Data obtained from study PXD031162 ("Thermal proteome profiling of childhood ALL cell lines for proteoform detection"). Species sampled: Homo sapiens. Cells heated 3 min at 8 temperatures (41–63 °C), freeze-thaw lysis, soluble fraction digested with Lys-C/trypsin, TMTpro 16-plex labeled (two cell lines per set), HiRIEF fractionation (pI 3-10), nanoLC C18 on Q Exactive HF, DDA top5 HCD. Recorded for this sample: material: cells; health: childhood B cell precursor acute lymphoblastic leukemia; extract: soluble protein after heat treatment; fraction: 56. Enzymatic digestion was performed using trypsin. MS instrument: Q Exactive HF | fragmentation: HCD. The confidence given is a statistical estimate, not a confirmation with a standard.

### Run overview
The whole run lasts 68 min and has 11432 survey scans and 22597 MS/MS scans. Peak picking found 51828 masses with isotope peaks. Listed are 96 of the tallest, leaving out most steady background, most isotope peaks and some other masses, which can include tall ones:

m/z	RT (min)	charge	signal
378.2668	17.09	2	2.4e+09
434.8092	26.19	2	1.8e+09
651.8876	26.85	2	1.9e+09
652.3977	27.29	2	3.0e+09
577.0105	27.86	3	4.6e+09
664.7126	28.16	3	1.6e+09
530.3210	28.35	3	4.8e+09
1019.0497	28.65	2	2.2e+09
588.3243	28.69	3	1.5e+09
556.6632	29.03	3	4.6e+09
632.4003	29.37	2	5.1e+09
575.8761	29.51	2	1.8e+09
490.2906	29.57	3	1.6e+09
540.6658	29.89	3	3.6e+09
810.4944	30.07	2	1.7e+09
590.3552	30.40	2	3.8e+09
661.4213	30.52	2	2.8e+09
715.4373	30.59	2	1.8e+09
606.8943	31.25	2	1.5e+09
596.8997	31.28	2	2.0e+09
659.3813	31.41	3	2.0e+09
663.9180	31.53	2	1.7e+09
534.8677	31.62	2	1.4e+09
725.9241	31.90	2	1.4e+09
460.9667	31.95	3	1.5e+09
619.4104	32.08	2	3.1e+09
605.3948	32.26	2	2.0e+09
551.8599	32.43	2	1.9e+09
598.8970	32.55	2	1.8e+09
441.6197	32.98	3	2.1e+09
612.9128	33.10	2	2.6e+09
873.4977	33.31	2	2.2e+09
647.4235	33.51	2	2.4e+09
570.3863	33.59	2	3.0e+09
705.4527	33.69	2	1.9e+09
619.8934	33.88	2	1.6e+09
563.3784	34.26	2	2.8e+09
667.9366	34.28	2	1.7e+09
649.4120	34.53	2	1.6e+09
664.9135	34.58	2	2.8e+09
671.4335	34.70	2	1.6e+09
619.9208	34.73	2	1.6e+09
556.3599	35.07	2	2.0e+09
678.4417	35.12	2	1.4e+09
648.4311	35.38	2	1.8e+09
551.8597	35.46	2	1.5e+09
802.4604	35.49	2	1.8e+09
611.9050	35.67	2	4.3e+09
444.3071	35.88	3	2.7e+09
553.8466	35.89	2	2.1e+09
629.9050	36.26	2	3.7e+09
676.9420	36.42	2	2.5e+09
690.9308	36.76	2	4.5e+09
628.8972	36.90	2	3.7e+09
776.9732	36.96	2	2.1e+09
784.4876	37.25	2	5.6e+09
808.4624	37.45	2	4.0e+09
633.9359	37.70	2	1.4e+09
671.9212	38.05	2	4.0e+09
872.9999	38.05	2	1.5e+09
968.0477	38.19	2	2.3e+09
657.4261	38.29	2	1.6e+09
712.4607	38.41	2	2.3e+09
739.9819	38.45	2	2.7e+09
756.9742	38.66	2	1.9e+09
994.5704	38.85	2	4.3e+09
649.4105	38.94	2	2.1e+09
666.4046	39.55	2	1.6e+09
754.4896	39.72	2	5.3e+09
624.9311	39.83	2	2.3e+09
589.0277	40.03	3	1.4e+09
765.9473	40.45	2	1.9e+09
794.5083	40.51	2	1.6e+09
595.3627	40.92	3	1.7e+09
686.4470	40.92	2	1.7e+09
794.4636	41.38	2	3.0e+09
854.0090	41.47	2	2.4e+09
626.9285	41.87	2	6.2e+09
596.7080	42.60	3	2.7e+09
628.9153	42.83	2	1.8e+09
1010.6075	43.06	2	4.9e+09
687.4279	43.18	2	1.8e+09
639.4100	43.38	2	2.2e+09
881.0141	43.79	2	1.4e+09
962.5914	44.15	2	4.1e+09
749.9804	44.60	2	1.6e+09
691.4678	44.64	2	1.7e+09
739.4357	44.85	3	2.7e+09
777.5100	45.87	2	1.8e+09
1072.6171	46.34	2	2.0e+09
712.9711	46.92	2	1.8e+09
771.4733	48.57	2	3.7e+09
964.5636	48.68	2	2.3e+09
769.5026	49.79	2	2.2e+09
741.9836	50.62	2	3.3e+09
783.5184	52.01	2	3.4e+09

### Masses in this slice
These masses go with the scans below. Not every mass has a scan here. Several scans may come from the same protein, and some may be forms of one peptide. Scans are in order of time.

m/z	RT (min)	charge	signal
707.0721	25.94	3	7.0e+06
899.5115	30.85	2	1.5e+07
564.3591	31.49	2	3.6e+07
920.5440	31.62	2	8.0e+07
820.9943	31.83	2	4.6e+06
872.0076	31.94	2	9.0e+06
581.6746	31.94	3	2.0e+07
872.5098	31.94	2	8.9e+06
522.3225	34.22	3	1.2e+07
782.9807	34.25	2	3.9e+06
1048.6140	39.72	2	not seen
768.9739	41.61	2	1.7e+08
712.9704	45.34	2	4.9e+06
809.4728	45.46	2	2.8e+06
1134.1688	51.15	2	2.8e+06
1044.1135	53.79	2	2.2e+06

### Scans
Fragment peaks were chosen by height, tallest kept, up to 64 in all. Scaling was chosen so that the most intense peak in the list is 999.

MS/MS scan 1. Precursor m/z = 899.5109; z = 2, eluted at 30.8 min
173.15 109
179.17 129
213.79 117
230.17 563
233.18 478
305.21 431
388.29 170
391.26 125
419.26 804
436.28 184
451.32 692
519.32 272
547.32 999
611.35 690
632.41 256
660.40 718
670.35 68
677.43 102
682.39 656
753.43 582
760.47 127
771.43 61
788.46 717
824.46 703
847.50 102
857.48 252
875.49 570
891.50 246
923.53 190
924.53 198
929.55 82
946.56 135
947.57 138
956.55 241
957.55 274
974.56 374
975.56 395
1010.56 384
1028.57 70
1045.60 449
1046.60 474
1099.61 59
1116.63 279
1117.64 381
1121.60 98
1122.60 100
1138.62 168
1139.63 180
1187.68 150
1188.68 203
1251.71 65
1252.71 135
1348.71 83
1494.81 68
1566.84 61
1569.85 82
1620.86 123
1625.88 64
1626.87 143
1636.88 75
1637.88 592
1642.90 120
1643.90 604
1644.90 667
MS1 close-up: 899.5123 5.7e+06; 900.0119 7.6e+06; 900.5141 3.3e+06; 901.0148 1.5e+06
Ions assigned: y1 451.32; y2 611.35; y3 682.39; y4 753.43; y5 824.46; y6 923.53; y7 1010.56; y8 1138.62; y9 1251.71; b1 419.26; b2 547.32; b3 660.40; b4 788.46; b5 875.49; b6 974.56; b7 1045.60; b8 1116.63; b9 1187.68; y8-NH3 1121.60; b4-NH3 771.43; b5-H2O 857.48; b6-H2O 956.55; b7-NH3 1028.57; b8-NH3 1099.61; a1 391.26; a2 519.32; a3 632.41; a4 760.47; a5 847.50; a6 946.56; whole tag 305.21; y6 M+1 924.53; a6 M+1 947.57; b6-H2O M+1 957.55; b6 M+1 975.56; b7 M+1 1046.60; b8 M+1 1117.64; y8-NH3 M+1 1122.60; y8 M+1 1139.63; b9 M+1 1188.68
Candidate sequences:
1. [TMTpro]-NQLQSVAAAC[Carbamidomethyl]K[TMTpro], probability 0.99
Source protein: E3 ubiquitin-protein ligase UBR4 (UBR4, Q5T4S7)

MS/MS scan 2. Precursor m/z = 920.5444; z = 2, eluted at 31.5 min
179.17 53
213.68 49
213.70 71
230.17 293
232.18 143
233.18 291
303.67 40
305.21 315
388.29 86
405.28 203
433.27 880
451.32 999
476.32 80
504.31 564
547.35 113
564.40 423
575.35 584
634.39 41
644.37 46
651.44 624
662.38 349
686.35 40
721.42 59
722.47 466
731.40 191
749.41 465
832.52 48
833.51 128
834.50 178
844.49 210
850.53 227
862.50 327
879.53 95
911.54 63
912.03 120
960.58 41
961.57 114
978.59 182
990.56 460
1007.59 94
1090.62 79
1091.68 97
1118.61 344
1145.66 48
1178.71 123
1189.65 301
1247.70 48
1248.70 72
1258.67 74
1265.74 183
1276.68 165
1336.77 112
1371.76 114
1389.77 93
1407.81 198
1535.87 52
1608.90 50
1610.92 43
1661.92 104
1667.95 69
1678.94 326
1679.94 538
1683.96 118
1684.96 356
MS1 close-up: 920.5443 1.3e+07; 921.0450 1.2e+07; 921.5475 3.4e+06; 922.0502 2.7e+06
Ions assigned: y1 451.32; y2 564.40; y3 651.44; y4 722.47; y5 850.53; y6 978.59; y7 1091.68; y8 1178.71; y9 1265.74; y10 1336.77; y11 1407.81; b1 433.27; b2 504.31; b3 575.35; b4 662.38; b5 749.41; b6 862.50; b7 990.56; b8 1118.61; b9 1189.65; b10 1276.68; b11 1389.77; y5-H2O 832.52; y5-NH3 833.51; y6-H2O 960.58; y6-NH3 961.57; b4-H2O 644.37; b5-H2O 731.40; b6-H2O 844.49; b10-H2O 1258.67; b11-H2O 1371.76; a1 405.28; a2 476.32; a3 547.35; a4 634.39; a5 721.42; a6 834.50; a8 1090.62; prec-H2O 2+ 911.54; prec-NH3 2+ 912.03; whole tag 305.21
Candidate sequences:
1. [TMTpro]-QAASSLQQASLK[TMTpro], probability 0.99
Source protein: Stress-70 protein, mitochondrial (HSPA9, P38646)

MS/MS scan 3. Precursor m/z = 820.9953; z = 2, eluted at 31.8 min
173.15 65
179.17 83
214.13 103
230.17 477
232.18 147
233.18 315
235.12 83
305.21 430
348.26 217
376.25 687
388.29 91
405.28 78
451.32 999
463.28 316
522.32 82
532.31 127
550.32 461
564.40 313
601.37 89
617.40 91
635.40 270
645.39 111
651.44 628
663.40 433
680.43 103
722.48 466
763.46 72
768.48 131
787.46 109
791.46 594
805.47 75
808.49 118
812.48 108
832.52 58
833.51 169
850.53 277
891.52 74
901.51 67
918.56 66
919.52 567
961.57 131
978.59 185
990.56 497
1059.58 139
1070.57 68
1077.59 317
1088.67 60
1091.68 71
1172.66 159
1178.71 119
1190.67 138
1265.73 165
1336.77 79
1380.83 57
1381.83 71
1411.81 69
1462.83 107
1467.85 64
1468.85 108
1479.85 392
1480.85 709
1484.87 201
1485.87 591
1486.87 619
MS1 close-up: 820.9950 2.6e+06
Against scan 2, the neutral mass is about 199.10 Da lighter. Shared peaks include that scan's y2, y3, y4, y5, y6, y7, y8 and y9. Shifted by that mass: that scan's b3 to 376.25 (b1 here), b4 to 463.28 (b2 here), b5 to 550.32 (b3 here), b6 to 663.40 (b4 here), b7 to 791.46 (b5 here).
Ions assigned: y1 451.32; y2 564.40; y3 651.44; y4 722.48; y5 850.53; y6 978.59; y7 1091.68; y8 1178.71; y9 1265.73; b1 376.25; b2 463.28; b3 550.32; b4 663.40; b5 791.46; b6 919.52; b7 990.56; b8 1077.59; b9 1190.67; y5-H2O 832.52; y5-NH3 833.51; y6-NH3 961.57; b3-H2O 532.31; b4-H2O 645.39; b6-H2O 901.51; b8-H2O 1059.58; b9-H2O 1172.66; a1 348.26; a3 522.32; a4 635.40; a5 763.46; a6 891.52; prec-NH3 2+ 812.48; whole tag 305.21
Candidate sequences:
1. [TMTpro]-ASSLQQASLK[TMTpro], probability 0.99
Source protein: Stress-70 protein, mitochondrial (HSPA9, P38646)

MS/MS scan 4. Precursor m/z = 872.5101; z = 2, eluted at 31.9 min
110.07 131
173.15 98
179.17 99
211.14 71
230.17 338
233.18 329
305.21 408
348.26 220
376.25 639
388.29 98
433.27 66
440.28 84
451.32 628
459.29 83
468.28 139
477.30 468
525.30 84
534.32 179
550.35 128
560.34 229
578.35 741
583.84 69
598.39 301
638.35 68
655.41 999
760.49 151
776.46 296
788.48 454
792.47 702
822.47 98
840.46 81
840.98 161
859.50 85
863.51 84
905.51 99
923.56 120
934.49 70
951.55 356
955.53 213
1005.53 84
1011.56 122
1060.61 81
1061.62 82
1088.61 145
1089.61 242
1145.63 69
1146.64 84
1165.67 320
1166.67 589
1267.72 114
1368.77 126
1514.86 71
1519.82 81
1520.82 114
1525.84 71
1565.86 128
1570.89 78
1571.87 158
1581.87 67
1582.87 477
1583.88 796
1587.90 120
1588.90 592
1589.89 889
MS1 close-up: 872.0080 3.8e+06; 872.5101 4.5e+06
Ions assigned: y1 451.32; y2 598.39; y3 655.41; y4 792.47; y5 955.53; y7 1165.67; b1 376.25; b2 477.30; b3 578.35; b5 788.48; b6 951.55; b7 1088.61; b8 1145.63; b2-H2O 459.29; b3-H2O 560.34; a1 348.26; a3 550.35; a5 760.49; a6 923.56; a7 1060.61; internal PL 211.14; immonium H 110.07; whole tag 305.21; a7 M+1 1061.62; b7 M+1 1089.61; y7 M+1 1166.67
Candidate sequences:
1. [TMTpro]-ATTPLYHGFK[TMTpro] with an M+1 precursor, probability 0.99
Source protein: E3 ubiquitin-protein ligase UBR4 (UBR4, Q5T4S7)

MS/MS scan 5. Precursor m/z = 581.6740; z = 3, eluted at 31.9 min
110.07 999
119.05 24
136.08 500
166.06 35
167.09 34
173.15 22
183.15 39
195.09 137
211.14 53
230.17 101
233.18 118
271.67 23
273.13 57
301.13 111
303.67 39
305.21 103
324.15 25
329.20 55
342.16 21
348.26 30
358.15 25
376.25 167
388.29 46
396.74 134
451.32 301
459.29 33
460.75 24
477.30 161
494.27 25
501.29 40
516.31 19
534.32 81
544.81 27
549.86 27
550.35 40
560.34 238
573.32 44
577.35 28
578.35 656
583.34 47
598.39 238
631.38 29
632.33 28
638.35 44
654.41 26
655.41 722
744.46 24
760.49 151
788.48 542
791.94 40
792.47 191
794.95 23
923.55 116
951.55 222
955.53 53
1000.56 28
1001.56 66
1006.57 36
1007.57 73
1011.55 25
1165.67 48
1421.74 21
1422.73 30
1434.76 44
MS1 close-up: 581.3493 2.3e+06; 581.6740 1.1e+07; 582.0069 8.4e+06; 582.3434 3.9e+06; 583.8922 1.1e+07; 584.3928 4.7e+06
Ions assigned: y1 451.32; y2 598.39; y3 655.41; y4 792.47; y4 2+ 396.74; y5 955.53; y7 1165.67; y7 2+ 583.34; b1 376.25; b2 477.30; b3 578.35; b5 788.48; b6 951.55; b7 2+ 544.81; b8 2+ 573.32; b2-H2O 459.29; b3-H2O 560.34; a1 348.26; a3 550.35; a5 760.49; a6 923.55; internal HG-CO 167.09; internal PL-CO 183.15; internal HG 195.09; internal PL 211.14; internal YH-CO 273.13; internal YH 301.13; internal HGF 342.16; internal YHG 358.15; immonium H 110.07; immonium Y 136.08; whole tag 305.21
Candidate sequences:
1. [TMTpro]-ATTPLYHGFK[TMTpro], probability 0.99
Source protein: E3 ubiquitin-protein ligase UBR4 (UBR4, Q5T4S7)

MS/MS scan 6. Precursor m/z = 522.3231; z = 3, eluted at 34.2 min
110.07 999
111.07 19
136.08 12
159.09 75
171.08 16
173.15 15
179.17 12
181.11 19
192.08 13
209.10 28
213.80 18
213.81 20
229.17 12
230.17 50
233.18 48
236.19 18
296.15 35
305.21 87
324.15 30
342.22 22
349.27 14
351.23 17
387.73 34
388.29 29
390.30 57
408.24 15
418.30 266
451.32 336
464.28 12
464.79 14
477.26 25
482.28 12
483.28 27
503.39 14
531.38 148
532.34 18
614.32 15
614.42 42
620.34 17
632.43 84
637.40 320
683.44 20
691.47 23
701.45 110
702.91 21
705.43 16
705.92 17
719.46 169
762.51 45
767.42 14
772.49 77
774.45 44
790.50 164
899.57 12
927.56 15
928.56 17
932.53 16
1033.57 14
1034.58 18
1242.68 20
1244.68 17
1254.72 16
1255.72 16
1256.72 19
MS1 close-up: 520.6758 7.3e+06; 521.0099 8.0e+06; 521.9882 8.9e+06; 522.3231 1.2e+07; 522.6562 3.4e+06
Ions assigned: y1 451.32; y2 637.40; y3 774.45; y3 2+ 387.73; y5 932.53; y6 1033.57; b1 418.30; b2 531.38; b3 632.43; b4 719.46; b5 790.50; b6 927.56; b6 2+ 464.28; b3-H2O 614.42; b4-H2O 701.45; b5-H2O 772.49; a1 390.30; a2 503.39; a4 691.47; a5 762.51; a6 899.57; internal AH-CO 181.11; internal AH 209.10; internal HW-CO 296.15; internal HW 324.15; immonium H 110.07; immonium W 159.09; whole tag 305.21; b6 2+ M+1 464.79; b6 M+1 928.56; y6 M+1 1034.58
Candidate sequences:
1. [TMTpro]-LITSAHWK[TMTpro] with an M+1 precursor, probability 0.99
Source protein: E3 ubiquitin-protein ligase UBR4 (UBR4, Q5T4S7)

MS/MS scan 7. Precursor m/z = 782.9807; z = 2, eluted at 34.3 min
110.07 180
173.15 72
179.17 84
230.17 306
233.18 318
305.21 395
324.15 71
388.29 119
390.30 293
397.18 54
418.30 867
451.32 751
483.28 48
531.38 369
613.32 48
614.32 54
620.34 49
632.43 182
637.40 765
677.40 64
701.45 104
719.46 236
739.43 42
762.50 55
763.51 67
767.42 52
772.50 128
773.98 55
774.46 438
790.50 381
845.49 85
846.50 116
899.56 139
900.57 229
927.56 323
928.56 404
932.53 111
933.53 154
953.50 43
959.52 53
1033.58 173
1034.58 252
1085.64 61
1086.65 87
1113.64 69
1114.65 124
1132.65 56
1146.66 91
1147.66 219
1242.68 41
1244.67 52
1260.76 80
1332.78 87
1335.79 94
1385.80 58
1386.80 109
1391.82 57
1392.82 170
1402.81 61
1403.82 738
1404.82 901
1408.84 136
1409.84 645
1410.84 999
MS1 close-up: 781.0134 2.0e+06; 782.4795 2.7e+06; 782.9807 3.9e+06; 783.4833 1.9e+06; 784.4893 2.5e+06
Ions assigned: y1 451.32; y2 637.40; y3 774.46; y4 845.49; y5 932.53; y6 1033.58; y7 1146.66; b1 418.30; b2 531.38; b3 632.43; b4 719.46; b5 790.50; b6 927.56; b7 1113.64; b4-H2O 701.45; b5-H2O 772.50; a1 390.30; a5 762.50; a6 899.56; a7 1085.64; internal HW 324.15; internal TSAH 397.18; immonium H 110.07; whole tag 305.21; a5 M+1 763.51; y4 M+1 846.50; a6 M+1 900.57; b6 M+1 928.56; y5 M+1 933.53; y6 M+1 1034.58; a7 M+1 1086.65; b7 M+1 1114.65; y7 M+1 1147.66
Candidate sequences:
1. [TMTpro]-LITSAHWK[TMTpro] with an M+1 precursor, probability 0.99
Source protein: E3 ubiquitin-protein ligase UBR4 (UBR4, Q5T4S7)

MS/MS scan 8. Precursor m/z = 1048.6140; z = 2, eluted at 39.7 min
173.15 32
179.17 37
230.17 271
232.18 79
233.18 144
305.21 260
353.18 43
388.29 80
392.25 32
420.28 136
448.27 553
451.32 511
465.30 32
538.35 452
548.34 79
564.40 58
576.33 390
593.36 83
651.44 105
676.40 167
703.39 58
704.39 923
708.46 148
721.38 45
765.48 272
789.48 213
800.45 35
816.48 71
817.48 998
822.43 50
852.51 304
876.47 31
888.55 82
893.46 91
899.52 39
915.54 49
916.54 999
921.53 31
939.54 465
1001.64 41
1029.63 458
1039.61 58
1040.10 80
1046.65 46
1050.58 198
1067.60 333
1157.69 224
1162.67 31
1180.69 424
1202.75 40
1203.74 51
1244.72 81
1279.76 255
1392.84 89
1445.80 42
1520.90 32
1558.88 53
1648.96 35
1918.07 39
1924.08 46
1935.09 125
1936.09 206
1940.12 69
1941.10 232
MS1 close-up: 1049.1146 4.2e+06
Ions assigned: y1 451.32; y2 538.35; y3 651.44; y4 708.46; y5 765.48; y6 852.51; y7 939.54; y8 1067.60; y9 1180.69; y10 1279.76; y11 1392.84; y12 1520.90; y13 1648.96; b1 448.27; b2 576.33; b3 704.39; b4 817.48; b5 916.54; b6 1029.63; b7 1157.69; b8 1244.72; b11 1445.80; b12 1558.88; y7-H2O 921.53; y8-NH3 1050.58; y9-H2O 1162.67; y13-NH3 2+ 816.48; b4-NH3 800.45; b5-NH3 899.52; a1 420.28; a2 548.34; a3 676.40; a4 789.48; a5 888.55; prec-H2O 2+ 1039.61; prec-NH3 2+ 1040.10; whole tag 305.21
Candidate sequences:
1. [TMTpro]-E[Methyl]QQIVIQSSGGLSK[TMTpro], probability 0.90
Source protein: Stress-70 protein, mitochondrial (HSPA9, P38646)

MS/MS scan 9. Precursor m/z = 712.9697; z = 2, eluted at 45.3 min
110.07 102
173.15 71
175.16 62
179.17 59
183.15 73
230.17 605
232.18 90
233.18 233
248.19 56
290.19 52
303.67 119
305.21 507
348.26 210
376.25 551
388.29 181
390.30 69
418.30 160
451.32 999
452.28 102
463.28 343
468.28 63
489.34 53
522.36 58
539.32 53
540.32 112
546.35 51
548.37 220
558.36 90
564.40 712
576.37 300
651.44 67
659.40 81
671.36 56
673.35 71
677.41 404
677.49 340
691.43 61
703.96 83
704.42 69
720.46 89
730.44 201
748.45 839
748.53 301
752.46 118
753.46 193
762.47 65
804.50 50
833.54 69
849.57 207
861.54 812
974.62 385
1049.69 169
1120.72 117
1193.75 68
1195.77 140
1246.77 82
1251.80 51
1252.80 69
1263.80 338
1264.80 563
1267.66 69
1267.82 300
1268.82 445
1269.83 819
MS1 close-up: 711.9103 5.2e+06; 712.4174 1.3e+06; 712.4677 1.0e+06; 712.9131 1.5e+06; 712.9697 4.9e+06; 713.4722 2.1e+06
Ions assigned: y1 451.32; y2 564.40; y3 677.49; y4 748.53; y5 849.57; b2 576.37; b3 677.41; b4 748.45; b5 861.54; b6 974.62; b2-H2O 558.36; b3-H2O 659.40; b4-H2O 730.44; a2 548.37; a4 720.46; a5 833.54; prec-H2O 2+ 703.96; whole tag 305.21
Candidate sequences:
1. [Acetyl]-TK[TMTpro]TALLK[TMTpro], probability 0.80
Source protein: E3 ubiquitin-protein ligase UBR4 (UBR4, Q5T4S7) (or a close relative), if the peptide is right

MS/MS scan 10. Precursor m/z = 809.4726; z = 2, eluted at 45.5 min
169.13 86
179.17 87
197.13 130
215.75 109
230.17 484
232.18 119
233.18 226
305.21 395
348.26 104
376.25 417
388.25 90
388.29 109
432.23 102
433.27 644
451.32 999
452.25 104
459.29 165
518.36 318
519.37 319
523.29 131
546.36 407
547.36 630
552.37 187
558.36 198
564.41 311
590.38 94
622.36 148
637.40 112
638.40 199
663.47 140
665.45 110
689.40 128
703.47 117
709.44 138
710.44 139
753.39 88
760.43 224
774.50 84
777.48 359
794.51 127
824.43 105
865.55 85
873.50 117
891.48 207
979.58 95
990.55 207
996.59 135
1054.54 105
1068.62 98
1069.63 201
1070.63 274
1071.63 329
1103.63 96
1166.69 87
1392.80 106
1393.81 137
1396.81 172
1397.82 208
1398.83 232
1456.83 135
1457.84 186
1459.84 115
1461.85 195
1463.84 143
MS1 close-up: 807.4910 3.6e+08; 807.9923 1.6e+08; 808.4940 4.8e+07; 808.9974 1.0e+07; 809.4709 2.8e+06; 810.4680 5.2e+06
Ions assigned: y1 451.32; y2 564.41; y3 663.47; y4 794.51; y5 865.55; y5 2+ 433.27; y6 996.59; y8 1166.69; b1 452.25; b2 523.29; b3 622.36; b4 753.39; b5 824.43; b7 1054.54; b2-CH4SO 459.29; b3-CH4SO 558.36; b4-CH4SO 689.40; b5-CH4SO 760.43; b6-CH4SO 891.48; b7-CH4SO 990.55; b8-CH4SO 1103.63; prec-CH4SO 2+ 777.48; whole tag 305.21
Candidate sequences:
1. [TMTpro]-M[Oxidation]AVMAMVIK[TMTpro], probability 0.99
Source protein: 5'-deoxynucleotidase HDDC2 (HDDC2, Q7Z4H3)
Apparently also in the isolation window: [TMTpro]-AITIANQTNC[Carbamidomethyl]PLYITK[TMTpro]/3 at m/z 810.46, with y2 552.37; b3 590.38; y3 665.45; b4 703.47; b5 774.50

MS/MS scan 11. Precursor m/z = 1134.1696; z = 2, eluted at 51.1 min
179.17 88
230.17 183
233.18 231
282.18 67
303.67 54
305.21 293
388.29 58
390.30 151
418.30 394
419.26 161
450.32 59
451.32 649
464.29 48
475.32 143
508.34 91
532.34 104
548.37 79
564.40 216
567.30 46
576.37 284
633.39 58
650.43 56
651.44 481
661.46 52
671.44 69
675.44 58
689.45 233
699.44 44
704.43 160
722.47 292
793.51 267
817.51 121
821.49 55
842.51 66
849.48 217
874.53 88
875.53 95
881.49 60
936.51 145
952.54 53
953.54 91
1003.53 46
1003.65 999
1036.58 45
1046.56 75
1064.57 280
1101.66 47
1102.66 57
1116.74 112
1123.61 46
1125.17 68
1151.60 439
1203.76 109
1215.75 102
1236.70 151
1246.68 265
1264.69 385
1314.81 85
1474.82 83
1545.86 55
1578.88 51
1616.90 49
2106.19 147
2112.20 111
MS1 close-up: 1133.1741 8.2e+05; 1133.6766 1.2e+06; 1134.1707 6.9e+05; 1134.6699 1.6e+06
Ions assigned: y1 451.32; y2 564.40; y3 651.44; y4 722.47; y5 793.51; y7 1003.65; y8 1116.74; y9 1203.76; y12 1578.88; b1 418.30; b2 475.32; b3 576.37; b4 689.45; b5 849.48; b6 936.51; b7 1064.57; b8 1151.60; b9 1264.69; b11 1474.82; b12 1545.86; b13 1616.90; b4-H2O 671.44; b7-H2O 1046.56; b9-H2O 1246.68; a1 390.30; a3 548.37; a4 661.46; a5 821.49; a7 1036.58; a8 1123.61; a9 1236.70; prec-H2O 2+ 1125.17; internal PLA 282.18; whole tag 305.21
Candidate sequences:
1. [TMTpro]-LGTLC[Carbamidomethyl]SQSLPLAASLK[TMTpro], probability 0.99
Source protein: E3 ubiquitin-protein ligase UBR4 (UBR4, Q5T4S7)

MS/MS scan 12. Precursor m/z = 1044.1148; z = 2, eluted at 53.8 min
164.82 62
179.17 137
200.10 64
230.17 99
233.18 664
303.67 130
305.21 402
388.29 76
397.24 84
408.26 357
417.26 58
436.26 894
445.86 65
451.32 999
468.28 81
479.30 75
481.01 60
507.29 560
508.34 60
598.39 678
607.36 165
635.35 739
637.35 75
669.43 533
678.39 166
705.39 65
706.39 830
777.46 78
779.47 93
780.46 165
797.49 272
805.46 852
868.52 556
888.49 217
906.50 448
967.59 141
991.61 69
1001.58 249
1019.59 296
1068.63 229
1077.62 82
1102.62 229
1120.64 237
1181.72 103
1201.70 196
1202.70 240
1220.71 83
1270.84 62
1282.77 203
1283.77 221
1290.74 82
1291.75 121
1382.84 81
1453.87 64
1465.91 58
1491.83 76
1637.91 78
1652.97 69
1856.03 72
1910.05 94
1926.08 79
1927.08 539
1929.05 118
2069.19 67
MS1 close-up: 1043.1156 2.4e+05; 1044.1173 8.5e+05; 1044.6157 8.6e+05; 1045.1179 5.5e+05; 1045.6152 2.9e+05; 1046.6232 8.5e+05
Ions assigned: y1 451.32; y2 598.39; y3 669.43; y4 797.49; y5 868.52; y6 967.59; y7 1068.63; y8 1181.72; y9 1282.77; b1 436.26; b2 507.29; b3 635.35; b4 706.39; b5 805.46; b6 906.50; b7 1019.59; b8 1120.64; b10 1290.74; y4-NH3 780.46; b6-H2O 888.49; b7-H2O 1001.58; b8-H2O 1102.62; b9-H2O 1201.70; a1 408.26; a2 479.30; a3 607.36; a4 678.39; a5 777.46; internal AQ 200.10; whole tag 305.21; b9-H2O M+1 1202.70; y9 M+1 1283.77; b10 M+1 1291.75
Candidate sequences:
1. [TMTpro]-MAQAVTLTVAQAFK[TMTpro], probability 0.99
Source protein: Low density lipoprotein receptor adapter protein 1 (LDLRAP1, Q5SW96)

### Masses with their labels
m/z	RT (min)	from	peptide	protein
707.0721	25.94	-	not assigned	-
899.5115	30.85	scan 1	[TMTpro]-NQLQSVAAAC[Carbamidomethyl]K[TMTpro]	UBR4
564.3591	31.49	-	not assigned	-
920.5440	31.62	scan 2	[TMTpro]-QAASSLQQASLK[TMTpro]	HSPA9
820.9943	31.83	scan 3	[TMTpro]-ASSLQQASLK[TMTpro]	HSPA9
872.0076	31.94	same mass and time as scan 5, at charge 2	[TMTpro]-ATTPLYHGFK[TMTpro]	UBR4
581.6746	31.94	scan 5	[TMTpro]-ATTPLYHGFK[TMTpro]	UBR4
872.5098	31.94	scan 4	[TMTpro]-ATTPLYHGFK[TMTpro] with an M+1 precursor	UBR4
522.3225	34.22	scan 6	[TMTpro]-LITSAHWK[TMTpro] with an M+1 precursor	UBR4
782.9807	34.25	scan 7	[TMTpro]-LITSAHWK[TMTpro] with an M+1 precursor	UBR4
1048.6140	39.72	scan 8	[TMTpro]-E[Methyl]QQIVIQSSGGLSK[TMTpro]	HSPA9
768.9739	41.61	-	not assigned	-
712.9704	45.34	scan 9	[Acetyl]-TK[TMTpro]TALLK[TMTpro] (uncertain)	UBR4 (or a close relative), if the peptide is right
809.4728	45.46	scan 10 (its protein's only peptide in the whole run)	[TMTpro]-M[Oxidation]AVMAMVIK[TMTpro]	HDDC2 (rests on one peptide)
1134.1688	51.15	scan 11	[TMTpro]-LGTLC[Carbamidomethyl]SQSLPLAASLK[TMTpro]	UBR4
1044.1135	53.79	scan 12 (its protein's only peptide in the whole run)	[TMTpro]-MAQAVTLTVAQAFK[TMTpro]	LDLRAP1 (rests on one peptide)

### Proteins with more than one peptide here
- Scans 1, 4, 5, 6, 7 and 11: 4 peptides of E3 ubiquitin-protein ligase UBR4 (UBR4, Q5T4S7). These scans cover residues 95-105, 903-912, 1270-1285 and 4190-4197 of its 5183 residues. Scan 9 may belong here too.
- Scans 2, 3 and 8: 3 peptides of Stress-70 protein, mitochondrial (HSPA9, P38646). These scans cover residues 542-555 and 635-646 of its 679 residues.